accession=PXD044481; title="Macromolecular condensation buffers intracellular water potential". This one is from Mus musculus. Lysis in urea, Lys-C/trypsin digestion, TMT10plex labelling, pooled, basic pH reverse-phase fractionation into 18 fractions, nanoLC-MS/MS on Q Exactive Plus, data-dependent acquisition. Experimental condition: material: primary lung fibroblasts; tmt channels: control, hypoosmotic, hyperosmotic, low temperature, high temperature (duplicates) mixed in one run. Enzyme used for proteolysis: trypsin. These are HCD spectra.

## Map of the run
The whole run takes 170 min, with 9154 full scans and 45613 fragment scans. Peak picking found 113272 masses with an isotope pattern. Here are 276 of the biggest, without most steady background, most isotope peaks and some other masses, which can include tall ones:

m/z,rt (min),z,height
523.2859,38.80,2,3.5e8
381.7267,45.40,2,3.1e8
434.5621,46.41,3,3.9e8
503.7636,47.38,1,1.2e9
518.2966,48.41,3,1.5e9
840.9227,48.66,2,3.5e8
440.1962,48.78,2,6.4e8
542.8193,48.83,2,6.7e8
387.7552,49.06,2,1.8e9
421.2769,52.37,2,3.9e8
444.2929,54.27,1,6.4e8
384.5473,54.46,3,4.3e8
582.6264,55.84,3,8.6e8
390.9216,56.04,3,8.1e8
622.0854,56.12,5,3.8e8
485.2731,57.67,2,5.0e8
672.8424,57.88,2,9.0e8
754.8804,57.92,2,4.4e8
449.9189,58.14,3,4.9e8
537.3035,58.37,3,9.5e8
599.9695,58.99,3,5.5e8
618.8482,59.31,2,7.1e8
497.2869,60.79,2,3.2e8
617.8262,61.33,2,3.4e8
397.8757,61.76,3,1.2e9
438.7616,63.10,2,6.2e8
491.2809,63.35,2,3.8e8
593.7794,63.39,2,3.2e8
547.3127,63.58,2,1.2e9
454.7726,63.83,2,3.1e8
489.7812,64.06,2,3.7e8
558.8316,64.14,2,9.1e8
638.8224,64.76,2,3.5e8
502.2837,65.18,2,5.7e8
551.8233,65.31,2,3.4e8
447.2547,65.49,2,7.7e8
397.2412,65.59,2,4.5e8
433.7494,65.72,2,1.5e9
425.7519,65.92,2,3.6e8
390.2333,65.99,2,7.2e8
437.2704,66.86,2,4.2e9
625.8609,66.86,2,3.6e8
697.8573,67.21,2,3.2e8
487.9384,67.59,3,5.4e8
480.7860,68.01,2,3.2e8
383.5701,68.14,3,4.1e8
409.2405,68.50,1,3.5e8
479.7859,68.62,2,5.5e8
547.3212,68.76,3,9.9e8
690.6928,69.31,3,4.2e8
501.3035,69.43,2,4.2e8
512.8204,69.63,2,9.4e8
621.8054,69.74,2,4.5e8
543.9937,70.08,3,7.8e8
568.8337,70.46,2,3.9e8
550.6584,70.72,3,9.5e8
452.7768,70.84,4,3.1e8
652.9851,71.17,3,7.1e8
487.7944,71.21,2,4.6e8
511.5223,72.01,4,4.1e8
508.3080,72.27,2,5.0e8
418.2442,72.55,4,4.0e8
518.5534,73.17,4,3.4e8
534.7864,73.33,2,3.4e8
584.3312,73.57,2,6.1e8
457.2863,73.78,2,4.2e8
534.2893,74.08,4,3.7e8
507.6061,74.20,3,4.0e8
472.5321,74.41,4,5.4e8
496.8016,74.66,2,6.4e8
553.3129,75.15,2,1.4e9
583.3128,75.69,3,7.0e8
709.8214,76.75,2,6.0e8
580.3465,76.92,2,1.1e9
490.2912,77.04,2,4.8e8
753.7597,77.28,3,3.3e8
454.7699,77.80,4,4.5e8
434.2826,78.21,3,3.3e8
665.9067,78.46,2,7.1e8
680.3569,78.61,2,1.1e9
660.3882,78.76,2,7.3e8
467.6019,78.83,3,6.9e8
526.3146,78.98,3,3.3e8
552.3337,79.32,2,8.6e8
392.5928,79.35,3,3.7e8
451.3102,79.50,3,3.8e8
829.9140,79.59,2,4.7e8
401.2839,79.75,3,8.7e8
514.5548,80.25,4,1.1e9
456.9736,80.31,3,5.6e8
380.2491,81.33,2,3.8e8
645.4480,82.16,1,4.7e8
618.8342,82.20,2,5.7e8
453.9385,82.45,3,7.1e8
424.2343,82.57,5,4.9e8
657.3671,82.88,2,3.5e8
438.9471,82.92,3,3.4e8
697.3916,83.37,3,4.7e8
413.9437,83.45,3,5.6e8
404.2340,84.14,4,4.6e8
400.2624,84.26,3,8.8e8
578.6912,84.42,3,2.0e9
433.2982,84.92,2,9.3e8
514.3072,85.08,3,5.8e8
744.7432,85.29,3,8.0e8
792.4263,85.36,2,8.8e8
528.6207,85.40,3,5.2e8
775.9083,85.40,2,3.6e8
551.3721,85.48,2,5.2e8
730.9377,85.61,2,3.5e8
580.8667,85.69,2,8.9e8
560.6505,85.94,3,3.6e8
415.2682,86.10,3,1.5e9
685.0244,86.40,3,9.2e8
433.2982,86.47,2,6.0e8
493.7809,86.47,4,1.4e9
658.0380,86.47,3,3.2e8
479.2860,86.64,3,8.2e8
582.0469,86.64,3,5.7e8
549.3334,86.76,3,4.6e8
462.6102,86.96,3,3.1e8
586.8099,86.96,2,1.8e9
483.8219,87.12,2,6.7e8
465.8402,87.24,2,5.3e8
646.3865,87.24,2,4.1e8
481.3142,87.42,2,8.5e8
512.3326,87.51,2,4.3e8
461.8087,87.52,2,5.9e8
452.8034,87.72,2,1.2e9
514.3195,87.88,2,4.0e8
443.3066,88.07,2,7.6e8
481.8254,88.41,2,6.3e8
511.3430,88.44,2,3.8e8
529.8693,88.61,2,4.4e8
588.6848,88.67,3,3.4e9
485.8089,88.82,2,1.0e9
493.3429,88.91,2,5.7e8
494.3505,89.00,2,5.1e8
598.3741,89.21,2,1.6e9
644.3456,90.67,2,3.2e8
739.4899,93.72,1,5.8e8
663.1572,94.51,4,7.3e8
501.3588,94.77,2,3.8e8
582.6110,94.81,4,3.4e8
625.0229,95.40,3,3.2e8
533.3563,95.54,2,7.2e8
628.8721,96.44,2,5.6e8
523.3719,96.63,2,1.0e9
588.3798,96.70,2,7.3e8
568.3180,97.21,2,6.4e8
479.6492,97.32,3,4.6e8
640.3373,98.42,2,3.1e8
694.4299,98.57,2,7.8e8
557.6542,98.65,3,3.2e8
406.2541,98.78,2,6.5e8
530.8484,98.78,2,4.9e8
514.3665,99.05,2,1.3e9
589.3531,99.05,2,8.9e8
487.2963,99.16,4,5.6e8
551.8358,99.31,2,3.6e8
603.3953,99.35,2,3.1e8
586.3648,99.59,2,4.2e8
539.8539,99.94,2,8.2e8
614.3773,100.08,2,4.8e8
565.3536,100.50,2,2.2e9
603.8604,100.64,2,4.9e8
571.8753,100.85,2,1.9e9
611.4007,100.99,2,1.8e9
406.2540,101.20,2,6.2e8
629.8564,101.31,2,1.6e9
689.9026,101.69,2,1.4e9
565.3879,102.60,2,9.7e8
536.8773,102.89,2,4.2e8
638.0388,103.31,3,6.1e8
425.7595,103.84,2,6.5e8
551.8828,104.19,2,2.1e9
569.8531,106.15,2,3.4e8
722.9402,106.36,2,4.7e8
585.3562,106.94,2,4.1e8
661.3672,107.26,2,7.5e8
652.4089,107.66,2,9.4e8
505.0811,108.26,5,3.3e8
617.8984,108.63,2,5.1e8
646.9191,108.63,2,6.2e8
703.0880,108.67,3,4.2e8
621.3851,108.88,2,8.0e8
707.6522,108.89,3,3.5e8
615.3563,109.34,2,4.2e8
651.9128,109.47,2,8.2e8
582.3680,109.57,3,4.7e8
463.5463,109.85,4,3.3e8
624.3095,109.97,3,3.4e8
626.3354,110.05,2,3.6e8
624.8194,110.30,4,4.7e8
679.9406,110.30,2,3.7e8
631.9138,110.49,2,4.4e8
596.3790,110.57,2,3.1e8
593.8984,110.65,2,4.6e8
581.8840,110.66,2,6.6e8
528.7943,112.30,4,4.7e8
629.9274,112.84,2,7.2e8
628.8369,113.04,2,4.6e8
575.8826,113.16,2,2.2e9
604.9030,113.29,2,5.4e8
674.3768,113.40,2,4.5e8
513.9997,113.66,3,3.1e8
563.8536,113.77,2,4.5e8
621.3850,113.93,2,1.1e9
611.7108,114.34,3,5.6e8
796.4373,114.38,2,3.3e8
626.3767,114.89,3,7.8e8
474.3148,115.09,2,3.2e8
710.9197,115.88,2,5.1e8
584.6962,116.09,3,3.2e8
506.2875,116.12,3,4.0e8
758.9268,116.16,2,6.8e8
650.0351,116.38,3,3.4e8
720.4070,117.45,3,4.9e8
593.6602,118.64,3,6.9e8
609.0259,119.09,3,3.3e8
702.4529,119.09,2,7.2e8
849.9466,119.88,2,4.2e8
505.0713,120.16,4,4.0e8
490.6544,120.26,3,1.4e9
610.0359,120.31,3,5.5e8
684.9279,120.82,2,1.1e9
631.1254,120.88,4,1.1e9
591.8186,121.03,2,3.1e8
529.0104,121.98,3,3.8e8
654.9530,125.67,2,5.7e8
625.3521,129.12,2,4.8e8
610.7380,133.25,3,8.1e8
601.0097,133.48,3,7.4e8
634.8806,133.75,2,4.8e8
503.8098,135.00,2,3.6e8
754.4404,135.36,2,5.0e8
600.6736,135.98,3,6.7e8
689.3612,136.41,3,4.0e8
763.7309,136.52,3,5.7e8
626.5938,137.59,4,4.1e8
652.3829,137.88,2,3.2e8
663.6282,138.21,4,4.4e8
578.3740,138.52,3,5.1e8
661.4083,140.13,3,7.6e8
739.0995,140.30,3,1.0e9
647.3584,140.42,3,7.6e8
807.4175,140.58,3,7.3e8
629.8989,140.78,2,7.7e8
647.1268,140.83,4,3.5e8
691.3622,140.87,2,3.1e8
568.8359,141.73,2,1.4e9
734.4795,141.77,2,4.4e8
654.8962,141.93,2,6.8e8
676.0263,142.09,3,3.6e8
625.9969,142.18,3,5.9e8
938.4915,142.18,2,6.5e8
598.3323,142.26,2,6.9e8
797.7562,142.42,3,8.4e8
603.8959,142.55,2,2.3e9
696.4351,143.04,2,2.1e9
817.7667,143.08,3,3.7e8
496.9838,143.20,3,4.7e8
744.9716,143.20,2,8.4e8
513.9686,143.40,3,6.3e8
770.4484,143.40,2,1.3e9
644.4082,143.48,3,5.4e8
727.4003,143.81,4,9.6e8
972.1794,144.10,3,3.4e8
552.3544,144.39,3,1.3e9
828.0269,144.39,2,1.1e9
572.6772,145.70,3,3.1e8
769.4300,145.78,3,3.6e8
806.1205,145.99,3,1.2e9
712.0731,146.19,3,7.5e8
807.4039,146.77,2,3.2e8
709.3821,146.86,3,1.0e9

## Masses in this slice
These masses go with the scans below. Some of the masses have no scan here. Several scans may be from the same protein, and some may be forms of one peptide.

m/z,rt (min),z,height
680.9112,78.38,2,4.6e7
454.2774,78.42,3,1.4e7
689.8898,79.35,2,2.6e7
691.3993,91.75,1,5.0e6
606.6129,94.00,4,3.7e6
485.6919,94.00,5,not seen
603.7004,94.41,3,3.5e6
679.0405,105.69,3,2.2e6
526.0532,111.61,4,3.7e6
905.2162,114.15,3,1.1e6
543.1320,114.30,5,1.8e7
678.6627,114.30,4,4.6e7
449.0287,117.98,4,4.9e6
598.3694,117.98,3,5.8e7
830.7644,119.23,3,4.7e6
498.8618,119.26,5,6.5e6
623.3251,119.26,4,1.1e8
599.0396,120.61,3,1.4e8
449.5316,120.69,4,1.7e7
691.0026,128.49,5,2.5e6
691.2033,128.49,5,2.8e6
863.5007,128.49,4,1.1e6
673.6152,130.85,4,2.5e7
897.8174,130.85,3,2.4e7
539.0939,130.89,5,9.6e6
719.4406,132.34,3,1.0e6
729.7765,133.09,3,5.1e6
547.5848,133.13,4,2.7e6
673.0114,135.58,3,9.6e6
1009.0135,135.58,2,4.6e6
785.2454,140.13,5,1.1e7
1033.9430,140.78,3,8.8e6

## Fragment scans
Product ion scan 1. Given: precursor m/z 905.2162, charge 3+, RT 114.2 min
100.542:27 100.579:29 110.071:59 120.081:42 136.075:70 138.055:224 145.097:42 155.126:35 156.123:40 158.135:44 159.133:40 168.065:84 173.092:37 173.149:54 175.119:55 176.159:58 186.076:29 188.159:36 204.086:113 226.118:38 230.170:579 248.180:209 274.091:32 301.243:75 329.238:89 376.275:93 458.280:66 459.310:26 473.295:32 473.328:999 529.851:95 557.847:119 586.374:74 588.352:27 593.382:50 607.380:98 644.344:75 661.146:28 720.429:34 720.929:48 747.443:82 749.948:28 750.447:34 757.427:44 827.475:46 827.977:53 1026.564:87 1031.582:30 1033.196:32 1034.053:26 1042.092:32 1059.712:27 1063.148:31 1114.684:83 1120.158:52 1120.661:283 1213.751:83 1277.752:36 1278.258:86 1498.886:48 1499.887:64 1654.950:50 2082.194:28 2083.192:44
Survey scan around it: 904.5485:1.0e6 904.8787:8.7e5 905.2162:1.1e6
Annotated peaks: 230.17 (intact tag), 301.24 (a1+), 329.24 (b1+), 376.28 (y1+), 458.28 (b2+), 473.33 (y2+), 529.85 (y5++), 557.85 (b6++), 586.37 (int. DIK(+229.16)), 588.35 (y3+), 607.38 (b7++), 644.34 (b4+), 720.43 (b9++), 720.93 (b9++ M+1), 749.95 (y9++), 750.45 (y9++ M+1), 757.43 (b5+), 827.48 (b11++), 827.98 (b11++ M+1), 1114.68 (b6+), 1120.16 (b14++), 1120.66 (b14++ M+1), 1213.75 (b7+), 1498.89 (y9+), 1499.89 (y9+ M+1)
Likeliest peptide: (+229.16)-VEGEIK(+229.16)VPEVDIK(+229.16)DPK(+229.16) selected as M+2 [confident, 99%]
From: AHNAK nucleoprotein (Ahnak, E9Q616)

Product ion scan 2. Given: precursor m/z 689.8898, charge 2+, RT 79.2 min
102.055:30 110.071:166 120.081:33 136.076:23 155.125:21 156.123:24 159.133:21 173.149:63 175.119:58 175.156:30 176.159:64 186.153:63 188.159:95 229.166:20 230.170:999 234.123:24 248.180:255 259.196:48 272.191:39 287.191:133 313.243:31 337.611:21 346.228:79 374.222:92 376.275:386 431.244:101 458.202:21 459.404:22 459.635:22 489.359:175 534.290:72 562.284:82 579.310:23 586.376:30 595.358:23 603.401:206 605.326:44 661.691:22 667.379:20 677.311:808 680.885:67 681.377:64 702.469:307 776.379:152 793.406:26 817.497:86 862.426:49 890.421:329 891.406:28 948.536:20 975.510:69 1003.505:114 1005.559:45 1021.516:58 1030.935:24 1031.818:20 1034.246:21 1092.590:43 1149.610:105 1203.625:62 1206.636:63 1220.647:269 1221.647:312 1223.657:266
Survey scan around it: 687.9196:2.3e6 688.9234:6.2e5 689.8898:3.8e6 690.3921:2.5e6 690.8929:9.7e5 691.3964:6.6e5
Annotated peaks: 230.17 (intact tag), 259.20 (a1+), 287.19 (b1+), 346.23 (a2+), 374.22 (b2+), 376.28 (y1+), 431.24 (b3+), 489.36 (y2+), 534.29 (a4+), 562.28 (b4+), 586.38 (y3-NH3+), 603.40 (y3+), 677.31 (b5+), 680.89 (precursor-H2O++), 681.38 (precursor-NH3++), 702.47 (y4+), 776.38 (b6+), 817.50 (y5+), 862.43 (a7+), 890.42 (b7+), 948.54 (y6+), 975.51 (a8+), 1003.51 (b8+), 1005.56 (y7+), 1092.59 (y8+)
Likeliest peptide: (+229.16)-GSGMDVNLK(+229.16) [confident, 99%]
From: AHNAK nucleoprotein (Ahnak, E9Q616)

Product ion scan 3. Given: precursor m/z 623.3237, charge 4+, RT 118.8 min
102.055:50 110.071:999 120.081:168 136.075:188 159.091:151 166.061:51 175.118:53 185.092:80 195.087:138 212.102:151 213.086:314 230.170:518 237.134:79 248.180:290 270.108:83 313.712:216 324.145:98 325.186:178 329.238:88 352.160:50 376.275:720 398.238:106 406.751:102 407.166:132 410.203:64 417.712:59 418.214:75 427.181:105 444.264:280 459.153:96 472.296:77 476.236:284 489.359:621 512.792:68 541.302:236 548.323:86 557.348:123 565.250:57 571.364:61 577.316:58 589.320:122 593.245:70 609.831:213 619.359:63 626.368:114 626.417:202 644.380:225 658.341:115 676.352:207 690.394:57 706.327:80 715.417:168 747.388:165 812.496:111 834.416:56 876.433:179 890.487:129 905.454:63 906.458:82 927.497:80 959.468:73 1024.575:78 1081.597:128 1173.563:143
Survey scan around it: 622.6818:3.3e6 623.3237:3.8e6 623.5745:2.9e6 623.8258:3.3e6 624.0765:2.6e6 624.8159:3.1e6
Annotated peaks: 110.07 (imm(H)), 159.09 (imm(W)), 185.09 (int. PD-CO), 195.09 (int. HG), 213.09 (int. PD), 230.17 (intact tag), 237.13 (int. VH), 270.11 (int. GPD), 313.71 (y3++), 324.15 (int. WH), 329.24 (b1+), 352.16 (int. DVH), 376.28 (y1+), 398.24 (y4-NH3++), 406.75 (y4++), 407.17 (int. HGPD), 444.26 (b2+), 459.15 (int. PDMD), 489.36 (y2+), 512.79 (y6++), 541.30 (y7++), 557.35 (b3+), 609.83 (y8++), 626.37 (b4-H2O+), 626.42 (y3+), 644.38 (b4+), 715.42 (b5+), 812.50 (y4+), 927.50 (b7+), 1024.58 (y6+), 1081.60 (y7+), 1173.56 (b9+)
Likeliest peptide: (+229.16)-VDISAPDMDVHGPDWHLK(+229.16) [probable, 90%]; else (+229.16)-MDISAPDVDVHGPDWHLK(+229.16) [unlikely, 10%]
From: AHNAK nucleoprotein (Ahnak, E9Q616)

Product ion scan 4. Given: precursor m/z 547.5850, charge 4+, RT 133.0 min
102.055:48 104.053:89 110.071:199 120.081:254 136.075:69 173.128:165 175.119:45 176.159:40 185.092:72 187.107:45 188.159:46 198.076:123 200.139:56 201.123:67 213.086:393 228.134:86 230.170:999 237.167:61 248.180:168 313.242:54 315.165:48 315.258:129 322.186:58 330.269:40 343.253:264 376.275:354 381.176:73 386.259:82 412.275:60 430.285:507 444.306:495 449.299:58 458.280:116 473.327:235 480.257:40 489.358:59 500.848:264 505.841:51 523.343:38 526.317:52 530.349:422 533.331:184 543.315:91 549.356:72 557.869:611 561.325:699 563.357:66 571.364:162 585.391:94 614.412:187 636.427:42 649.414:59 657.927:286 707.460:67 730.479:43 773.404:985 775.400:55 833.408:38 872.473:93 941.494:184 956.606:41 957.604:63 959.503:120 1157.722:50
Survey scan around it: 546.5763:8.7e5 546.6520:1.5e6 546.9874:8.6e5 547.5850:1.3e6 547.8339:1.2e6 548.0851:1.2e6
Annotated peaks: 104.05 (imm(M)), 173.13 (int. SL-CO), 185.09 (int. PD-CO), 187.11 (int. VS), 200.14 (int. LN-CO), 201.12 (int. SL), 213.09 (int. PD), 228.13 (int. LN), 230.17 (intact tag), 237.17 (y2++), 315.17 (int. SLN), 315.26 (a1+), 343.25 (b1+), 376.28 (y1+), 412.28 (b2-H2O+), 430.29 (b2+), 444.31 (y4++), 473.33 (y2+), 500.85 (y5++), 530.35 (y3+), 533.33 (a3+), 543.32 (b3-H2O+), 549.36 (y6-NH3++), 557.87 (y6++), 561.33 (b3+), 585.39 (int. NLK(+229.16)), 614.41 (y7++), 649.41 (y8-NH3++), 657.93 (y8++), 707.46 (y9++), 773.40 (b5+), 872.47 (b6+), 941.49 (b7-H2O+), 959.50 (b7+)
Likeliest peptide: (+229.16)-ISMPDVSLNLK(+229.16)GPK(+229.16) selected as M+1 [confident, 99%]
From: AHNAK nucleoprotein (Ahnak, E9Q616)

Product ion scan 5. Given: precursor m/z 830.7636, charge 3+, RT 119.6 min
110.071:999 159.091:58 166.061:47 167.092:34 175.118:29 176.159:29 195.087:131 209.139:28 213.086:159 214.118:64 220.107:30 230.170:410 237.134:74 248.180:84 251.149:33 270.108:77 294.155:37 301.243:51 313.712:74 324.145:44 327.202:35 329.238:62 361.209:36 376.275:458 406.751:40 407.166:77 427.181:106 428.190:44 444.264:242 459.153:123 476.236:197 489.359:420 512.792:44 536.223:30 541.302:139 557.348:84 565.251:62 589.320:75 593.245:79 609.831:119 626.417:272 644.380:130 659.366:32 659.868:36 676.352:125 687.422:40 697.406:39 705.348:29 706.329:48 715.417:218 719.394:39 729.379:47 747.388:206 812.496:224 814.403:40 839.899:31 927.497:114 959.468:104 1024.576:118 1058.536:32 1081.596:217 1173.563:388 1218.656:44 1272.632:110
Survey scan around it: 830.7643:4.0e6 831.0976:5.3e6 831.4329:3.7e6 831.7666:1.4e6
Annotated peaks: 110.07 (imm(H)), 159.09 (imm(W)), 167.09 (int. HG-CO), 195.09 (int. HG), 209.14 (int. VH-CO), 213.09 (int. PD), 230.17 (intact tag), 237.13 (int. VH), 251.15 (int. HL), 270.11 (int. GPD), 294.16 (int. VHG), 313.71 (y3++), 324.15 (int. WH), 361.21 (b1+), 376.28 (y1+), 406.75 (y4++), 407.17 (int. HGPD), 427.18 (int. PDVD), 476.24 (b2+), 489.36 (y2+), 512.79 (y6++), 536.22 (int. PDWH), 541.30 (y7++), 589.32 (b3+), 609.83 (y8++), 626.42 (y3+), 659.37 (y9++), 659.87 (y9++ M+1), 676.35 (b4+), 705.35 (b11++), 719.39 (a5+), 729.38 (b5-H2O+), 747.39 (b5+), 812.50 (y4+), 839.90 (b14++), 959.47 (b7+), 1024.58 (y6+), 1058.54 (b8+), 1081.60 (y7+), 1173.56 (b9+), 1218.66 (y8+), 1272.63 (b10+)
Likeliest peptide: (+229.16)-MDISAPDVDVHGPDWHLK(+229.16) [likely, 65%]; else (+229.16)-VDISAPDMDVHGPDWHLK(+229.16) [unlikely, 25%]
From: AHNAK nucleoprotein (Ahnak, E9Q616), if the peptide is right

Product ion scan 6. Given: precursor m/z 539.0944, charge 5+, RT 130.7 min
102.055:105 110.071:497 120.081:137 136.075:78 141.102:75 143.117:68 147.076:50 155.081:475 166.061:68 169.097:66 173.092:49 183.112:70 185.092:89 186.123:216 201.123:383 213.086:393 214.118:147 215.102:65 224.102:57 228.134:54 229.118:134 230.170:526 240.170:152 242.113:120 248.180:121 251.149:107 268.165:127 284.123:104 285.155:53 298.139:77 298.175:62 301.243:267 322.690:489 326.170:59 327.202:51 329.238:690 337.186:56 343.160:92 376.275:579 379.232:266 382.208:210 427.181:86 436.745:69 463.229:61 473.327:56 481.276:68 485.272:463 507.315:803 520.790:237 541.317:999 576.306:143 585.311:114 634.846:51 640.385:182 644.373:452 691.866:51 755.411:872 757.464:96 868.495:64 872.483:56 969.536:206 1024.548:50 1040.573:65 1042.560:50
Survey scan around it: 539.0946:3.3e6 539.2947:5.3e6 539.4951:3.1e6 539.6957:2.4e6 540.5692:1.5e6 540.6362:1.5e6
Annotated peaks: 102.06 (imm(E)), 110.07 (imm(H)), 141.10 (int. AP-CO), 155.08 (int. PG), 169.10 (int. AP), 183.11 (int. IS-H2O), 185.09 (int. SP), 186.12 (int. NV-CO), 201.12 (int. IS), 213.09 (int. PD), 214.12 (int. NV), 215.10 (int. DV), 224.10 (int. SPG-H2O), 228.13 (int. IN), 229.12 (int. DI), 230.17 (intact tag), 242.11 (int. SPG), 251.15 (int. IH), 268.17 (int. PGI), 284.12 (int. APD), 285.16 (int. GIN), 298.14 (int. EAP), 301.24 (a1+), 322.69 (y3++), 326.17 (int. PDI), 327.20 (int. INV), 329.24 (b1+), 343.16 (int. NVE), 376.28 (y1+), 379.23 (y4++), 382.21 (int. PGIN), 427.18 (int. PDVD), 436.75 (y5++), 463.23 (int. PDIH), 481.28 (int. PGINV), 485.27 (y6++), 507.32 (y2+), 520.79 (y7++), 541.32 (b3+), 576.31 (y8-H2O++), 585.31 (y8++), 634.85 (y9++), 640.39 (b4+), 644.37 (y3+), 691.87 (y10++), 755.41 (b5+), 757.46 (y4+), 868.50 (b6+), 872.48 (y5+), 969.54 (y6+), 1024.55 (b8-H2O+), 1040.57 (y7+), 1042.56 (b8+)
Likeliest peptide: (+229.16)-VPDVDISSPGINVEAPDIHMK(+229.16) [confident, 99%]
From: AHNAK nucleoprotein (Ahnak, E9Q616)

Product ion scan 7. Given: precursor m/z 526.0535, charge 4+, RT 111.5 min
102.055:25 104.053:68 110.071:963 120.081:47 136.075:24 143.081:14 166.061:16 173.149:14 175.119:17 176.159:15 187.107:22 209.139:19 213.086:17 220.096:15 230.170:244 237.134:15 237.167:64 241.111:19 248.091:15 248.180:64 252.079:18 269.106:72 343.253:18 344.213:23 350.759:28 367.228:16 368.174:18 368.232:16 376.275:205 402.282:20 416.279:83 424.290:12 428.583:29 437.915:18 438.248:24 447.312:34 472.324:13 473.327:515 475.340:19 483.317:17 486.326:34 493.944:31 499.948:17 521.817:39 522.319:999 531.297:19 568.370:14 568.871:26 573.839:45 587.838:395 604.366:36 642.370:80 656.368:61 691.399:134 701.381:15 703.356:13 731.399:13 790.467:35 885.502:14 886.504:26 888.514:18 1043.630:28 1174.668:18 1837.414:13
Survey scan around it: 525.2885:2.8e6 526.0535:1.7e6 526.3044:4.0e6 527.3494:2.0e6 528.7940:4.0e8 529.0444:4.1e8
Annotated peaks: 104.05 (imm(M)), 110.07 (imm(H)), 187.11 (int. VS), 209.14 (int. HV-CO), 213.09 (int. PD), 230.17 (intact tag), 237.13 (int. HV), 237.17 (y2++), 241.11 (int. MH-CO), 269.11 (int. MH), 343.25 (b1+), 350.76 (b2++), 368.17 (int. MHV), 376.28 (y1+), 416.28 (b3++), 437.92 (b7+++), 438.25 (b7+++ M+1), 473.33 (y2+), 499.95 (b9+++), 522.32 (b5++), 587.84 (b6++), 604.37 (y3+), 656.37 (b7++), 691.40 (y4+), 701.38 (int. K(+229.16)MPD), 790.47 (y5+), 1043.63 (b5+), 1174.67 (b6+)
Likeliest peptide: (+229.16)-LK(+229.16)MPDMHVSMPK(+229.16) [confident, 99%]
From: AHNAK nucleoprotein (Ahnak, E9Q616)

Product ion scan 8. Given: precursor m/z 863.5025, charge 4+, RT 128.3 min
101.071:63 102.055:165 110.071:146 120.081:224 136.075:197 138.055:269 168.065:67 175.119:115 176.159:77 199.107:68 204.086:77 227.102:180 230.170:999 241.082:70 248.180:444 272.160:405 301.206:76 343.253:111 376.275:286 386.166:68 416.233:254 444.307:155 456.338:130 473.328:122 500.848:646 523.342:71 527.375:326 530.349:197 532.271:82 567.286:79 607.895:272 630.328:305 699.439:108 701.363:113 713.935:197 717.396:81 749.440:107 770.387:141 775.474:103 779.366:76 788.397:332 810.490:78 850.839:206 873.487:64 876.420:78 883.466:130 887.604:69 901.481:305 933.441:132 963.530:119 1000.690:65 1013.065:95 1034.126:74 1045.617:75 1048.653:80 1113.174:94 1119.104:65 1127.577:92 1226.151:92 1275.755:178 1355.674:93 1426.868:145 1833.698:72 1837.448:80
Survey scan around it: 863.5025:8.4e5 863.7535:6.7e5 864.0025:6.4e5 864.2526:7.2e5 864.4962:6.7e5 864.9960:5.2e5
Annotated peaks: 102.06 (imm(E)), 199.11 (int. PE-CO), 227.10 (int. PE), 230.17 (intact tag), 272.16 (int. ASL), 301.21 (b1+), 376.28 (y1+), 416.23 (b2+), 444.31 (y4++), 473.33 (y2+), 500.85 (y5++), 530.35 (y3+), 607.90 (y7++), 630.33 (b4+), 699.44 (y14+++), 701.36 (b5+), 713.94 (y9++), 770.39 (b6-H2O+), 775.47 (y16+++), 788.40 (b6+), 850.84 (y18+++), 873.49 (a7+), 883.47 (b7-H2O+), 887.60 (y4+), 901.48 (b7+), 963.53 (b15++), 1000.69 (y5+), 1013.07 (b16++), 1048.65 (y14++), 1113.17 (y15++), 1119.10 (b18++), 1127.58 (b9+), 1226.15 (b20++), 1275.76 (y18++), 1355.67 (b11+), 1426.87 (y9+)
Likeliest peptide: (+229.16)-ADVDASLPEVEGGVK(+229.16)VPDVDIK(+229.16)GPK(+229.16) [confident, 99%]
From: AHNAK nucleoprotein (Ahnak, E9Q616)

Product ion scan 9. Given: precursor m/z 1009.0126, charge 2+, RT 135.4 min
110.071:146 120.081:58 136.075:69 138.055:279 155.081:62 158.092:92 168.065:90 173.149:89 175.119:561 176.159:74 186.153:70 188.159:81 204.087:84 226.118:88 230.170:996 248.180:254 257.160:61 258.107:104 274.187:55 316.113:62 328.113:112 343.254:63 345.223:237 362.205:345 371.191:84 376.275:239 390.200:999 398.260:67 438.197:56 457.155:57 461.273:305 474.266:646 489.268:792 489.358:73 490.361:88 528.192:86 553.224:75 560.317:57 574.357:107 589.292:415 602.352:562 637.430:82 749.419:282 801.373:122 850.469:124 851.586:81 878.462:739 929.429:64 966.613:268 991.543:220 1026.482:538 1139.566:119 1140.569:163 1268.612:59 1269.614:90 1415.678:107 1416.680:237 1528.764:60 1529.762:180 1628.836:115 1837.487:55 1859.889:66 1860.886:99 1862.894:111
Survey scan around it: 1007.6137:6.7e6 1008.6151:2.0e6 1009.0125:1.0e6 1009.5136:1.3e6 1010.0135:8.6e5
Annotated peaks: 120.08 (imm(F)), 155.08 (int. PG), 158.09 (y1-NH3+), 175.12 (y1+), 226.12 (int. PGA), 230.17 (intact tag), 257.16 (y2-NH3+), 274.19 (y2+), 316.11 (int. DEA), 328.11 (int. PDD), 345.22 (y3+), 362.21 (a1+), 390.20 (b1+), 438.20 (int. PGAPD), 457.16 (int. PDDE), 461.27 (a2+), 474.27 (y4+), 489.27 (b2+), 528.19 (int. PDDEA), 553.22 (int. PGAPDD), 574.36 (a3+), 589.29 (y5+), 602.35 (b3+), 749.42 (b4+), 801.37 (y7+), 850.47 (a5+), 878.46 (b5+), 929.43 (y9+), 991.54 (b6+), 1026.48 (y10+), 1139.57 (y11+), 1140.57 (y11+ M+1), 1268.61 (y12+), 1269.61 (y12+ M+1), 1415.68 (y13+), 1528.76 (y14+)
Likeliest peptide: (+229.16)-C(+57.02)VIFEIPGAPDDEAVR [confident, 99%]
From: Splicing factor 45 (Rbm17, Q8JZX4)

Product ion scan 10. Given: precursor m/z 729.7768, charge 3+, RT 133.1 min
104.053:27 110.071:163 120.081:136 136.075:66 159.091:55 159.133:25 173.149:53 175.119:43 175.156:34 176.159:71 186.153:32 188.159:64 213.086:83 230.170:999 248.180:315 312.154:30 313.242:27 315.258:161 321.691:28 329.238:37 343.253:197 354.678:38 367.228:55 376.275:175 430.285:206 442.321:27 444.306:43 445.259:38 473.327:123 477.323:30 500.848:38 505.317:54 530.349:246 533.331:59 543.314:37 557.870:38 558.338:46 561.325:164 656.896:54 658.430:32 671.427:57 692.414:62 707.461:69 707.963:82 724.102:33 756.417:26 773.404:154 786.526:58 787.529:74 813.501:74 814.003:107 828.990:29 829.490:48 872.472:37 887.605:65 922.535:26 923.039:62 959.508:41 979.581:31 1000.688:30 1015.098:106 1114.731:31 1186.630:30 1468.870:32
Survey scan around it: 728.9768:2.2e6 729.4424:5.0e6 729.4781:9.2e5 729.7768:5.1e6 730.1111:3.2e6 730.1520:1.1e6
Annotated peaks: 104.05 (imm(M)), 230.17 (intact tag), 312.15 (int. PDV), 315.26 (a1+), 343.25 (b1+), 376.28 (y1+), 430.29 (b2+), 444.31 (y4++), 473.33 (y2+), 500.85 (y5++), 530.35 (y3+), 533.33 (a3+), 543.31 (b3-H2O+), 557.87 (y6++), 561.33 (b3+), 707.46 (y9++), 707.96 (y9++ M+1), 773.40 (b5+), 813.50 (y11++), 814.00 (y11++ M+1), 828.99 (b11++), 829.49 (b11++ M+1), 872.47 (b6+), 887.61 (y4+), 922.54 (y13++), 923.04 (y13++ M+1), 959.51 (b7+), 1000.69 (y5+), 1114.73 (y6+), 1186.63 (b9+)
Likeliest peptide: (+229.16)-ISMPDVSLNLK(+229.16)GPK(+229.16) selected as M+1 [confident, 99%]
From: AHNAK nucleoprotein (Ahnak, E9Q616)

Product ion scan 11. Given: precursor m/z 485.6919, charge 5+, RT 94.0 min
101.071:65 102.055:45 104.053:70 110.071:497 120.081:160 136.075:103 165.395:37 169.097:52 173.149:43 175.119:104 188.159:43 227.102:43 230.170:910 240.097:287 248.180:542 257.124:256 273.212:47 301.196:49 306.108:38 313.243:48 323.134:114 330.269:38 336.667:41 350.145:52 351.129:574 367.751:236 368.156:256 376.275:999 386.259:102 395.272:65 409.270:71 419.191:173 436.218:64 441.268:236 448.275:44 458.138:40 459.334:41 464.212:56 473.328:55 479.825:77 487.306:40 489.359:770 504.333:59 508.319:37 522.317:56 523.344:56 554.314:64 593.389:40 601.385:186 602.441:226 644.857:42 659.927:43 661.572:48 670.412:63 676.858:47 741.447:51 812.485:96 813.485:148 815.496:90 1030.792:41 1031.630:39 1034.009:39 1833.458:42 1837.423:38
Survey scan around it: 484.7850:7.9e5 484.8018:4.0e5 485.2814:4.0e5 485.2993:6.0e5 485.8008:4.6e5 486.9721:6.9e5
Annotated peaks: 101.07 (imm(Q)), 102.06 (imm(E)), 104.05 (imm(M)), 120.08 (imm(F)), 230.17 (intact tag), 301.20 (y3++), 367.75 (b2++), 376.28 (y1+), 441.27 (b3++), 479.83 (y4++), 487.31 (y2-NH3+), 504.33 (y2+), 554.31 (b5++), 593.39 (y6++), 601.39 (y3+), 676.86 (b7++)
Likeliest peptide: (+229.16)-FK(+229.16)M(+15.99)PEMNIK(+229.16)PQK(+229.16) selected as M+1 [confident, 98%]
From: AHNAK nucleoprotein (Ahnak, E9Q616)

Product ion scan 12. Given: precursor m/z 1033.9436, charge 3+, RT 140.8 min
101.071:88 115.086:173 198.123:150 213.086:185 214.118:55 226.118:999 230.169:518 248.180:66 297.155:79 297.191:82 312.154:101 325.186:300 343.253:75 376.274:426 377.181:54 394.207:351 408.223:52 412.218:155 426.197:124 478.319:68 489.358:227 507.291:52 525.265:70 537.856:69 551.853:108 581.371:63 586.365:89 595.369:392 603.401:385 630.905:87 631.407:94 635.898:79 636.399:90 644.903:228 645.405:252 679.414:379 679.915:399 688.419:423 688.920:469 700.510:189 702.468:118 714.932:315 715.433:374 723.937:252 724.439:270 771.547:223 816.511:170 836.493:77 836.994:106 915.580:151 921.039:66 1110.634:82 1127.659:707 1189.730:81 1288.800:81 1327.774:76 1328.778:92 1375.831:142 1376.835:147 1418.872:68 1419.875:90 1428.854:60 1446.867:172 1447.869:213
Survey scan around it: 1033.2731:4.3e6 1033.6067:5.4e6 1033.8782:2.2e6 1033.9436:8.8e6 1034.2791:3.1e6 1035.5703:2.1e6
Annotated peaks: 101.07 (imm(Q)), 198.12 (int. PQ-CO), 213.09 (int. PD), 214.12 (int. VN), 226.12 (int. PQ), 230.17 (intact tag), 297.16 (int. APQ), 312.15 (int. PDV), 325.19 (int. PQV), 343.25 (b1+), 376.27 (y1+), 412.22 (int. PQVS), 426.20 (int. PDVN), 478.32 (b5++), 489.36 (y2+), 507.29 (y7-NH3++), 525.27 (int. PDVNV), 551.85 (b6++), 595.37 (b7++), 603.40 (y3+), 635.90 (b8-H2O++), 636.40 (b8-H2O++ M+1), 644.90 (b8++), 645.41 (b8++ M+1), 679.41 (b9-H2O++), 679.92 (b9-H2O++ M+1), 688.42 (b9++), 688.92 (b9++ M+1), 700.51 (b2+), 702.47 (y4+), 714.93 (b10-H2O++), 715.43 (b10-H2O++ M+1), 723.94 (b10++), 724.44 (b10++ M+1), 771.55 (b3+), 816.51 (y5+), 836.49 (b12++), 836.99 (b12++ M+1), 915.58 (y6+), 1110.63 (y8-NH3+), 1127.66 (y8+), 1189.73 (b7+), 1288.80 (b8+), 1327.77 (y10+), 1328.78 (y10+ M+1), 1375.83 (b9+), 1376.84 (b9+ M+1), 1418.87 (a10+), 1419.88 (a10+ M+1), 1428.85 (b10-H2O+), 1446.87 (b10+), 1447.87 (b10+ M+1)
Likeliest peptide: (+229.16)-IK(+229.16)APSFSVSAPQVSIPDVNVNLK(+229.16) selected as M+2 [confident, 98%]
From: AHNAK nucleoprotein (Ahnak, E9Q616)

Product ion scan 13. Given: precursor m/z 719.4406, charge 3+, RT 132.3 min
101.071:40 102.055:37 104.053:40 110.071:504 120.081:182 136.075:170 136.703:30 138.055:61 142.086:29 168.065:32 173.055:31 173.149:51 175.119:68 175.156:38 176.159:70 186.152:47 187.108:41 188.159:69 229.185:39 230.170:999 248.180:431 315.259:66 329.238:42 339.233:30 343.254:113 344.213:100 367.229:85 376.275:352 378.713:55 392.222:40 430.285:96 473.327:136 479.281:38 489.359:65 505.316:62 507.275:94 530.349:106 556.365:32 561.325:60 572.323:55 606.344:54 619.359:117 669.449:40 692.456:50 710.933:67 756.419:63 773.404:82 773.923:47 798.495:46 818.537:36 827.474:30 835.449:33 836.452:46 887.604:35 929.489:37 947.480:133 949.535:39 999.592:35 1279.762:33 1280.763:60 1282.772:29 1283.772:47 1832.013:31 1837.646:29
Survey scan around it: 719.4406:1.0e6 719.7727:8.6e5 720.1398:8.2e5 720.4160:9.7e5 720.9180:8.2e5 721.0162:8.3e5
Annotated peaks: 104.05 (imm(M)), 230.17 (intact tag), 315.26 (a1+), 343.25 (b1+), 376.28 (y1+), 430.29 (b2+), 473.33 (y2+), 530.35 (y3+), 561.33 (b3+), 692.46 (y9++), 773.40 (b5+), 798.50 (y11++), 887.60 (y4+), 929.49 (b7+)
Likeliest peptide: (+229.16)-ISMPDVGLNLK(+229.16)GPK(+229.16) [confident, 99%]
From: AHNAK nucleoprotein (Ahnak, E9Q616)

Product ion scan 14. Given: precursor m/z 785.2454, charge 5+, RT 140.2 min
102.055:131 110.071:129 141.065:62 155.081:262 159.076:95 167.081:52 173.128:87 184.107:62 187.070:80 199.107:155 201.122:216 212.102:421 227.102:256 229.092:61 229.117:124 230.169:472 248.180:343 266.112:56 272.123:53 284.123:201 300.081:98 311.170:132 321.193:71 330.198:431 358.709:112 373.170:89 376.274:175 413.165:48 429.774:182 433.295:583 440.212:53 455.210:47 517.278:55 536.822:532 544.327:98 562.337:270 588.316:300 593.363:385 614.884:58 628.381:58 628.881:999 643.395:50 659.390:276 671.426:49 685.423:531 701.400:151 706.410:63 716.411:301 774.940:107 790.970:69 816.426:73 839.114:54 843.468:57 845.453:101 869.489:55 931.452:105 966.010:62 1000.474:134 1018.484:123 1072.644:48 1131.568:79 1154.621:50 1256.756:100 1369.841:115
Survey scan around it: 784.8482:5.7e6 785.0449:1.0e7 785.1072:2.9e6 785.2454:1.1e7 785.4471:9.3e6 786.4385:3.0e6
Annotated peaks: 102.06 (imm(E)), 155.08 (int. GP), 159.08 (int. EG-CO), 184.11 (int. PN-CO), 187.07 (int. EG), 199.11 (int. PE-CO), 201.12 (int. DL-CO), 212.10 (int. PN), 227.10 (int. PE), 229.12 (int. DL), 230.17 (intact tag), 266.11 (int. GPE-H2O), 272.12 (int. GDV), 284.12 (int. GPE), 311.17 (int. PNV), 321.19 (y4-H2O++), 330.20 (y4++), 358.71 (y5++), 376.27 (y1+), 413.17 (int. EGPE), 429.77 (b4++), 433.30 (y2+), 440.21 (int. PNVE), 455.21 (int. PEID), 536.82 (b6++), 544.33 (y3-H2O+), 562.34 (y3+), 593.36 (b7++), 628.88 (b8++), 643.40 (int. GDLK(+229.16)), 659.39 (y4+), 685.42 (b9++), 716.41 (y5+), 790.97 (b11++), 845.45 (y6+), 1072.64 (b6+), 1256.76 (b8+), 1369.84 (b9+)
Likeliest peptide: (+229.16)-VK(+229.16)GDVDLALPNVEGDLK(+229.16)GPEIDIEGPEGK(+229.16) selected as M+2 [probable, 90%]
From: AHNAK nucleoprotein (Ahnak, E9Q616)

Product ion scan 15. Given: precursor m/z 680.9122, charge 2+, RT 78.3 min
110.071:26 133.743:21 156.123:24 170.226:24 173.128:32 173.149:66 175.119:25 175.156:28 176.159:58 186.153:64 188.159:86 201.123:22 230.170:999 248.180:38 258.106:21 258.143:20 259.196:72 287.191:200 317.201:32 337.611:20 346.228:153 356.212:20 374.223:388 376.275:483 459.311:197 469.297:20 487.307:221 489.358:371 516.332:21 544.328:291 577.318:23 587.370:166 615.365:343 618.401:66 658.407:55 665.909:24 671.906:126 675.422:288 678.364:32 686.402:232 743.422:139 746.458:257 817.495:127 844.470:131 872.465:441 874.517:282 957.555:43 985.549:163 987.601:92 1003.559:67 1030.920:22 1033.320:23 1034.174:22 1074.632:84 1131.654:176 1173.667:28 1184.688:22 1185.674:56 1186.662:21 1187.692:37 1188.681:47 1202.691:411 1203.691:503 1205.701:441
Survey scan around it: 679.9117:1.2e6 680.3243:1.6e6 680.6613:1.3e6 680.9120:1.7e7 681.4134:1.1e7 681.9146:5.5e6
Annotated peaks: 173.13 (int. SL-CO), 201.12 (int. SL), 230.17 (intact tag), 258.11 (int. AGE), 258.14 (int. SLG), 259.20 (a1+), 287.19 (b1+), 346.23 (a2+), 356.21 (b2-H2O+), 374.22 (b2+), 376.28 (y1+), 459.31 (a3+), 469.30 (b3-H2O+), 487.31 (b3+), 489.36 (y2+), 516.33 (a4+), 544.33 (b4+), 587.37 (a5+), 615.37 (b5+), 618.40 (y3+), 658.41 (a6+), 671.91 (precursor-H2O++), 675.42 (y4+), 686.40 (b6+), 743.42 (b7+), 746.46 (y5+), 817.50 (y6+), 844.47 (a8+), 872.47 (b8+), 874.52 (y7+), 957.56 (a9+), 985.55 (b9+), 987.60 (y8+), 1074.63 (y9+)
Likeliest peptide: (+229.16)-GSLGAAGELK(+229.16) [confident, 99%]
From: AHNAK nucleoprotein (Ahnak, E9Q616)

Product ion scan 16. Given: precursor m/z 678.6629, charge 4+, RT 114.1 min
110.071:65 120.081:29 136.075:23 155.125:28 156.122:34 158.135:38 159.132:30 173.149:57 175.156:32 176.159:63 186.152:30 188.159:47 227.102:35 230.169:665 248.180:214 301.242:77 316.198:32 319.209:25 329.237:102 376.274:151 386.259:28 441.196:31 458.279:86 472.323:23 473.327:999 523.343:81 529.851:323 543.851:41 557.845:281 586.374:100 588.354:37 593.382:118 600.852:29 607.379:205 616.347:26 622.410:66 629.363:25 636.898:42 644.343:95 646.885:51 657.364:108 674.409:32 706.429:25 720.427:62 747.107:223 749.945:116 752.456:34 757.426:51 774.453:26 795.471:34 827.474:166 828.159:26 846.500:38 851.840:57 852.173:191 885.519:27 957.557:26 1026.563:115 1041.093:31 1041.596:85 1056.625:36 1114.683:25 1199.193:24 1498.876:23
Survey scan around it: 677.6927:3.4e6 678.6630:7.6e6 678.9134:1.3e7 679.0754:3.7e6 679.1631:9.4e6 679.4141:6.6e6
Annotated peaks: 227.10 (int. PE), 230.17 (intact tag), 301.24 (a1+), 329.24 (b1+), 376.27 (y1+), 441.20 (int. PEVD), 458.28 (b2+), 473.33 (y2+), 529.85 (y5++), 557.85 (b6++), 586.37 (int. DIK(+229.16)), 588.35 (y3+), 607.38 (b7++), 616.35 (a4+), 636.90 (y7++), 644.34 (b4+), 674.41 (precursor-NH3++++), 720.43 (b9++), 747.11 (b14+++), 749.95 (y9++), 757.43 (b5+), 827.47 (b11++), 1114.68 (b6+), 1498.88 (y9+)
Likeliest peptide: (+229.16)-VEGEIK(+229.16)VPEVDIK(+229.16)DPK(+229.16) [confident, 99%]
From: AHNAK nucleoprotein (Ahnak, E9Q616)

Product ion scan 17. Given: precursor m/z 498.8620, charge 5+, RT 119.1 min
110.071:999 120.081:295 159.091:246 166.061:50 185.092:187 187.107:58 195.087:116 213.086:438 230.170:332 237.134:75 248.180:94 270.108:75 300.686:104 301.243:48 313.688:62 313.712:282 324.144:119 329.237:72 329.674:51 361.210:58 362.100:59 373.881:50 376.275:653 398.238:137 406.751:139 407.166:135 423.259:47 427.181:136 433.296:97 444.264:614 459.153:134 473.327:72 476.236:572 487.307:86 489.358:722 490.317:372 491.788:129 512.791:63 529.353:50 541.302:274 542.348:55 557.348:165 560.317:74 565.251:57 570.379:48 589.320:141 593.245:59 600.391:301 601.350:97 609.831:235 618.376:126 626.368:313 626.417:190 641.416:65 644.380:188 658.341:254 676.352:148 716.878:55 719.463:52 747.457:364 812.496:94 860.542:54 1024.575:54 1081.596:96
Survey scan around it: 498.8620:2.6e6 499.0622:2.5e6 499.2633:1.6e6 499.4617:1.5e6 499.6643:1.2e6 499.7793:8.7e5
Annotated peaks: 110.07 (imm(H)), 159.09 (imm(W)), 185.09 (int. PD-CO), 195.09 (int. HG), 213.09 (int. PD), 230.17 (intact tag), 237.13 (int. VH), 270.11 (int. GPD), 313.71 (y3++), 324.14 (int. WH), 361.21 (b1+), 376.28 (y1+), 398.24 (y4-NH3++), 406.75 (y4++), 407.17 (int. HGPD), 427.18 (int. PDVD), 476.24 (b2+), 489.36 (y2+), 512.79 (y6++), 541.30 (y7++), 589.32 (b3+), 609.83 (y8++), 626.42 (y3+), 658.34 (b4-H2O+), 676.35 (b4+), 716.88 (y10++), 812.50 (y4+), 1024.58 (y6+), 1081.60 (y7+)
Likeliest peptide: (+229.16)-MDISAPDVDVHGPDWHLK(+229.16) [possible, 60%]; else (+229.16)-VDISAPDMDVHGPDWHLK(+229.16) [possible, 40%]
From: AHNAK nucleoprotein (Ahnak, E9Q616), if the peptide is right

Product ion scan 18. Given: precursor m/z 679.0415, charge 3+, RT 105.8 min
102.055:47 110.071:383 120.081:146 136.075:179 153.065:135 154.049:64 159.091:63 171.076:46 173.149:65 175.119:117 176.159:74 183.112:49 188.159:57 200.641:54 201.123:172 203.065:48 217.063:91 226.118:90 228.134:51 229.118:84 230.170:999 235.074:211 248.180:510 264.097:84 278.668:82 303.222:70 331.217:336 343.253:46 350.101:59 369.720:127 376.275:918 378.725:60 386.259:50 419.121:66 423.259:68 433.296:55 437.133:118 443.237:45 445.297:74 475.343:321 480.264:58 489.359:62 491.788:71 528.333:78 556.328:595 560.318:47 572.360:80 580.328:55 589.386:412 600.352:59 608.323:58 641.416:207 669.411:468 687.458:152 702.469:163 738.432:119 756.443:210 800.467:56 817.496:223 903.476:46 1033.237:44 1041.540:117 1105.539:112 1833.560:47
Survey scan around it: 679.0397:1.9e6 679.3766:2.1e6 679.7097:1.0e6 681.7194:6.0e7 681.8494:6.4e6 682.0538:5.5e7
Annotated peaks: 183.11 (int. IS-H2O), 201.12 (int. IS), 203.07 (int. SD), 217.06 (int. SM(+15.99)-H2O), 226.12 (int. PQ), 228.13 (int. LN), 229.12 (int. DI), 230.17 (intact tag), 235.07 (int. SM(+15.99)), 303.22 (a1+), 331.22 (b1+), 350.10 (int. M(+15.99)SD), 376.28 (y1+), 437.13 (int. SM(+15.99)SD), 475.34 (y2+), 528.33 (a3+), 556.33 (b3+), 572.36 (y3-NH3+), 589.39 (y3+), 641.42 (a4+), 669.41 (b4+), 702.47 (y4+), 738.43 (b5-H2O+), 756.44 (b5+), 800.47 (y5-NH3+), 817.50 (y5+), 903.48 (b6+), 1041.54 (b8-CH4SO+), 1105.54 (b8+)
Likeliest peptide: (+229.16)-TPQISM(+15.99)SDIDLNVK(+229.16) [confident, 99%]
From: AHNAK nucleoprotein (Ahnak, E9Q616)

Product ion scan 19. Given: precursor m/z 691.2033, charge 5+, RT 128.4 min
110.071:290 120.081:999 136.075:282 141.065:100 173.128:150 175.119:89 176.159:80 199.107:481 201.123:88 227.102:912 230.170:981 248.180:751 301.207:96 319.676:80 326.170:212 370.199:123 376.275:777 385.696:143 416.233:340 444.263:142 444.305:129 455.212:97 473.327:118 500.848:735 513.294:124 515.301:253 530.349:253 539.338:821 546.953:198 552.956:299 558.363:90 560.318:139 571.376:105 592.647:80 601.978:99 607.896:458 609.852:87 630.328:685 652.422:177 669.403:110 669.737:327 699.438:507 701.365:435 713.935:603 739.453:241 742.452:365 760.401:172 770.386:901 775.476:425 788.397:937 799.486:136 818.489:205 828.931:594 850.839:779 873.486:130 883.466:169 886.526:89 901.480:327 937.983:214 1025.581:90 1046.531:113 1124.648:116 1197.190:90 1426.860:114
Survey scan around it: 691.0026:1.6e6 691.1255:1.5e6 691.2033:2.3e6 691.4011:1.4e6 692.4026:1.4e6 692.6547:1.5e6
Annotated peaks: 173.13 (int. SL-CO), 199.11 (int. PE-CO), 201.12 (int. SL), 227.10 (int. PE), 230.17 (intact tag), 301.21 (b1+), 326.17 (int. PEV), 376.28 (y1+), 416.23 (b2+), 444.31 (y4++), 455.21 (int. PEVE), 473.33 (y2+), 500.85 (y5++), 515.30 (b3+), 530.35 (y3+), 558.36 (y6++), 571.38 (int. GGVK(+229.16)), 607.90 (y7++), 630.33 (b4+), 699.44 (y14+++), 701.37 (b5+), 713.94 (y9++), 742.45 (y15+++), 760.40 (a6+), 770.39 (b6-H2O+), 775.48 (y16+++), 788.40 (b6+), 818.49 (y17+++), 850.84 (y18+++), 873.49 (a7+), 883.47 (b7-H2O+), 901.48 (b7+), 1426.86 (y9+)
Likeliest peptide: (+229.16)-ADVDASLPEVEGGVK(+229.16)VPDVDIK(+229.16)GPK(+229.16) selected as M+1 [confident, 99%]
From: AHNAK nucleoprotein (Ahnak, E9Q616)

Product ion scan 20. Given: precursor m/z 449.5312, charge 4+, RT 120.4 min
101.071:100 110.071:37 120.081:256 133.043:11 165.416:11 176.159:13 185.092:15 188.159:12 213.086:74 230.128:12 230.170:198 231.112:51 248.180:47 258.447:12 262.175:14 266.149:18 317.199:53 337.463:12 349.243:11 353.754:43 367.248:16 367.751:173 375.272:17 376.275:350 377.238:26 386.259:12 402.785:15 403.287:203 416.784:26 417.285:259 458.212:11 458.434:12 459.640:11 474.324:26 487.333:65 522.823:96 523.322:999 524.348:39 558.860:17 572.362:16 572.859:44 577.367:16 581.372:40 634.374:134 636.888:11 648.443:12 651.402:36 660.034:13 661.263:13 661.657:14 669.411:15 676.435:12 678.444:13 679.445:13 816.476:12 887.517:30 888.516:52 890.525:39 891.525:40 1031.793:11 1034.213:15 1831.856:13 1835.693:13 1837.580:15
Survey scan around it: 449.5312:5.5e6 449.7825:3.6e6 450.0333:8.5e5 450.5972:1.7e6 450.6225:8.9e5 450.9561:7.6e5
Annotated peaks: 101.07 (imm(Q)), 120.08 (imm(F)), 185.09 (int. PD-CO), 213.09 (int. PD), 230.17 (intact tag), 262.18 (y2++), 349.24 (a1+), 367.75 (b2++), 376.28 (y1+), 377.24 (b1+), 417.29 (b3++), 523.32 (b5++), 572.86 (b6++), 634.37 (y3-NH3+), 636.89 (b7++), 651.40 (y3+), 669.41 (int. K(+229.16)VPD)
Likeliest peptide: (+229.16)-FK(+229.16)VPDVQFK(+229.16) [confident, 99%]
From: AHNAK nucleoprotein (Ahnak, E9Q616)

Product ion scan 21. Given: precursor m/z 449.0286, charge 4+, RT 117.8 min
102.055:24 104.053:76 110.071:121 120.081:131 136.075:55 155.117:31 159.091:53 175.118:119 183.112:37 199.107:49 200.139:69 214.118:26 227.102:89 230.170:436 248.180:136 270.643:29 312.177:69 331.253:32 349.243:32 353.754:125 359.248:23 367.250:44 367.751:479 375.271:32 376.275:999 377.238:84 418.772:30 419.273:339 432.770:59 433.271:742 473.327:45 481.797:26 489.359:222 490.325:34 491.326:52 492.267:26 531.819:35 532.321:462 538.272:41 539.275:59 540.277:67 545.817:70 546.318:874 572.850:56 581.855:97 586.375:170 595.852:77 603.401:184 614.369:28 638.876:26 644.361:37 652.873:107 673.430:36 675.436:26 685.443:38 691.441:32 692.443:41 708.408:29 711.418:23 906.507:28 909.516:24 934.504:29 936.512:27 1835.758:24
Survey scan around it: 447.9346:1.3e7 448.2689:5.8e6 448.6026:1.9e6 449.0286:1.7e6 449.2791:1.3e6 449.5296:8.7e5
Annotated peaks: 102.06 (imm(E)), 104.05 (imm(M)), 120.08 (imm(F)), 199.11 (int. PE-CO), 214.12 (int. VN), 227.10 (int. PE), 230.17 (intact tag), 349.24 (a1+), 359.25 (y1-NH3+), 367.75 (b2++), 376.28 (y1+), 377.24 (b1+), 433.27 (b3++), 481.80 (b4++), 489.36 (y2+), 546.32 (b5++), 586.38 (y3-NH3+), 595.85 (b6++), 603.40 (y3+), 644.36 (b7-NH3++), 652.87 (b7++), 685.44 (y4-NH3+)
Likeliest peptide: (+229.16)-FK(+229.16)MPEVNIK(+229.16) [confident, 99%]
From: AHNAK nucleoprotein (Ahnak, E9Q616)

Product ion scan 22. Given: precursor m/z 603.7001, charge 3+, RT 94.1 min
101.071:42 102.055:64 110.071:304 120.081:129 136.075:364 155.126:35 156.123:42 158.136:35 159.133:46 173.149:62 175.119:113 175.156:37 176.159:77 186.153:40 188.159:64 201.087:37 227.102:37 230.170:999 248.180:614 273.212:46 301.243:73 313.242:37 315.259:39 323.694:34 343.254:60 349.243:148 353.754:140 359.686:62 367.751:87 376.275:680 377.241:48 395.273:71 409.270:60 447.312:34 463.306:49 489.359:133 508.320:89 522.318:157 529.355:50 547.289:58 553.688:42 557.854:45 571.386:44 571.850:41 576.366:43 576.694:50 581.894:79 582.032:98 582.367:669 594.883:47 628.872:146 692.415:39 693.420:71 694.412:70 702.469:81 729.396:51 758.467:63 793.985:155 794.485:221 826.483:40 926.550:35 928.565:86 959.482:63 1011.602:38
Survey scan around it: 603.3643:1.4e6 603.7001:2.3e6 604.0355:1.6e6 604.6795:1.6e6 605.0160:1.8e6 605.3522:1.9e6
Against scan 21, the neutral mass is about 15.99 Da heavier. Recurring here: scan 21's b1+, b2++, y1+ and y2+.
Annotated peaks: 102.06 (imm(E)), 120.08 (imm(F)), 230.17 (intact tag), 349.24 (a1+), 367.75 (b2++), 376.28 (y1+), 377.24 (b1+), 489.36 (y2+), 582.37 (precursor-CH4SO+++), 702.47 (y4+), 928.57 (y6+), 1011.60 (y7-CH4SO+)
Likeliest peptide: (+229.16)-FK(+229.16)M(+15.99)PEVNIK(+229.16) [confident, 99%]
From: AHNAK nucleoprotein (Ahnak, E9Q616)

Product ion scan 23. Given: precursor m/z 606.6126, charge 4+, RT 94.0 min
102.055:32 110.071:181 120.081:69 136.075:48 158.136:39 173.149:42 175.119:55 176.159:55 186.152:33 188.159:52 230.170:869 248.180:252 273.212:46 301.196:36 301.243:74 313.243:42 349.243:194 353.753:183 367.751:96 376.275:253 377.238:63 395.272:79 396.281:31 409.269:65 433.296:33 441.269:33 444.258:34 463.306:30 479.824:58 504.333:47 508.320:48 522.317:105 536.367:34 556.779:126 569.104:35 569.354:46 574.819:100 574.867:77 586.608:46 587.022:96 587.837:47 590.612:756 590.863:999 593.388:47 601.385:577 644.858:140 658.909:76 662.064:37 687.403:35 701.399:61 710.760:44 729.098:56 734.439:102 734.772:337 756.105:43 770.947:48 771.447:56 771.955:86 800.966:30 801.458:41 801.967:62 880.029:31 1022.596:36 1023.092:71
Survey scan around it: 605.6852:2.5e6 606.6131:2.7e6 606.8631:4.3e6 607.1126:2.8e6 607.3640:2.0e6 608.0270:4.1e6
Annotated peaks: 102.06 (imm(E)), 120.08 (imm(F)), 230.17 (intact tag), 301.20 (y3++), 349.24 (a1+), 367.75 (b2++), 376.28 (y1+), 377.24 (b1+), 441.27 (b3++), 479.82 (y4++), 504.33 (y2+), 536.37 (y5++), 590.61 (precursor-CH4SO++++), 590.86 (precursor-CH4SO++++ M+1), 593.39 (y6++), 601.39 (y3+), 658.91 (y7++), 771.96 (y9++)
Likeliest peptide: (+229.16)-FK(+229.16)M(+15.99)PEMNIK(+229.16)PQK(+229.16) [confident, 99%]
From: AHNAK nucleoprotein (Ahnak, E9Q616)

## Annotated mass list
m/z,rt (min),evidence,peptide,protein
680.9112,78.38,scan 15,(+229.16)-GSLGAAGELK(+229.16),Ahnak
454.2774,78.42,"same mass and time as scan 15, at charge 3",(+229.16)-GSLGAAGELK(+229.16),Ahnak
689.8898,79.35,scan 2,(+229.16)-GSGMDVNLK(+229.16),Ahnak
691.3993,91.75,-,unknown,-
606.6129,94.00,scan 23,(+229.16)-FK(+229.16)M(+15.99)PEMNIK(+229.16)PQK(+229.16),Ahnak
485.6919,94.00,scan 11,(+229.16)-FK(+229.16)M(+15.99)PEMNIK(+229.16)PQK(+229.16) selected as M+1,Ahnak
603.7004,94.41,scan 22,(+229.16)-FK(+229.16)M(+15.99)PEVNIK(+229.16),Ahnak
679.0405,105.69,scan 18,(+229.16)-TPQISM(+15.99)SDIDLNVK(+229.16),Ahnak
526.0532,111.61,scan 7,(+229.16)-LK(+229.16)MPDMHVSMPK(+229.16),Ahnak
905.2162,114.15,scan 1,(+229.16)-VEGEIK(+229.16)VPEVDIK(+229.16)DPK(+229.16) selected as M+2,Ahnak
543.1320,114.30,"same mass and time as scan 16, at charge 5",(+229.16)-VEGEIK(+229.16)VPEVDIK(+229.16)DPK(+229.16),Ahnak
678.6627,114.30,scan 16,(+229.16)-VEGEIK(+229.16)VPEVDIK(+229.16)DPK(+229.16),Ahnak
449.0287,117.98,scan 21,(+229.16)-FK(+229.16)MPEVNIK(+229.16),Ahnak
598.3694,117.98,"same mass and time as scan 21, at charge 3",(+229.16)-FK(+229.16)MPEVNIK(+229.16),Ahnak
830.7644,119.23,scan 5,(+229.16)-MDISAPDVDVHGPDWHLK(+229.16) (uncertain),"Ahnak, if the peptide is right"
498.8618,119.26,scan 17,(+229.16)-MDISAPDVDVHGPDWHLK(+229.16) (uncertain),"Ahnak, if the peptide is right"
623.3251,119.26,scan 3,(+229.16)-VDISAPDMDVHGPDWHLK(+229.16),Ahnak
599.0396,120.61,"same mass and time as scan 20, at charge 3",(+229.16)-FK(+229.16)VPDVQFK(+229.16),Ahnak
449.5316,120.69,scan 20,(+229.16)-FK(+229.16)VPDVQFK(+229.16),Ahnak
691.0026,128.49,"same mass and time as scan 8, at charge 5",(+229.16)-ADVDASLPEVEGGVK(+229.16)VPDVDIK(+229.16)GPK(+229.16),Ahnak
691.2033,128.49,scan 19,(+229.16)-ADVDASLPEVEGGVK(+229.16)VPDVDIK(+229.16)GPK(+229.16) selected as M+1,Ahnak
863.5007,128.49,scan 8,(+229.16)-ADVDASLPEVEGGVK(+229.16)VPDVDIK(+229.16)GPK(+229.16),Ahnak
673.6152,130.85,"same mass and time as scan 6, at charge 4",(+229.16)-VPDVDISSPGINVEAPDIHMK(+229.16),Ahnak
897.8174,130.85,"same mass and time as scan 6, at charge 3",(+229.16)-VPDVDISSPGINVEAPDIHMK(+229.16),Ahnak
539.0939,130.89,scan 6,(+229.16)-VPDVDISSPGINVEAPDIHMK(+229.16),Ahnak
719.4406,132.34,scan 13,(+229.16)-ISMPDVGLNLK(+229.16)GPK(+229.16),Ahnak
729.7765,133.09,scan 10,(+229.16)-ISMPDVSLNLK(+229.16)GPK(+229.16) selected as M+1,Ahnak
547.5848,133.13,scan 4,(+229.16)-ISMPDVSLNLK(+229.16)GPK(+229.16) selected as M+1,Ahnak
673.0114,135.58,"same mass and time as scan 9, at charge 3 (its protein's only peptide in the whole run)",(+229.16)-C(+57.02)VIFEIPGAPDDEAVR,Rbm17 (rests on one peptide)
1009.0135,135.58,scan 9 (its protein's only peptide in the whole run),(+229.16)-C(+57.02)VIFEIPGAPDDEAVR,Rbm17 (rests on one peptide)
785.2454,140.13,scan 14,(+229.16)-VK(+229.16)GDVDLALPNVEGDLK(+229.16)GPEIDIEGPEGK(+229.16) selected as M+2,Ahnak
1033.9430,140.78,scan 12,(+229.16)-IK(+229.16)APSFSVSAPQVSIPDVNVNLK(+229.16) selected as M+2,Ahnak

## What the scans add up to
- Scans 1, 2, 3, 4, 6, 7, 8, 10, 11, 12, 13, 14, 15, 16, 18, 19, 20, 21, 22 and 23: 15 peptides of AHNAK nucleoprotein (Ahnak, E9Q616). These scans cover residues 1462-1486, 1560-1585, 1698-1711, 2935-2943, 3009-3020, 3552-3567, 4076-4093, 4251-4279, 4285-4307, 4899-4919, 4962-4984, 5215-5223 and 5243-5252 of its 5656 residues. Scans 5 and 17 may belong here too.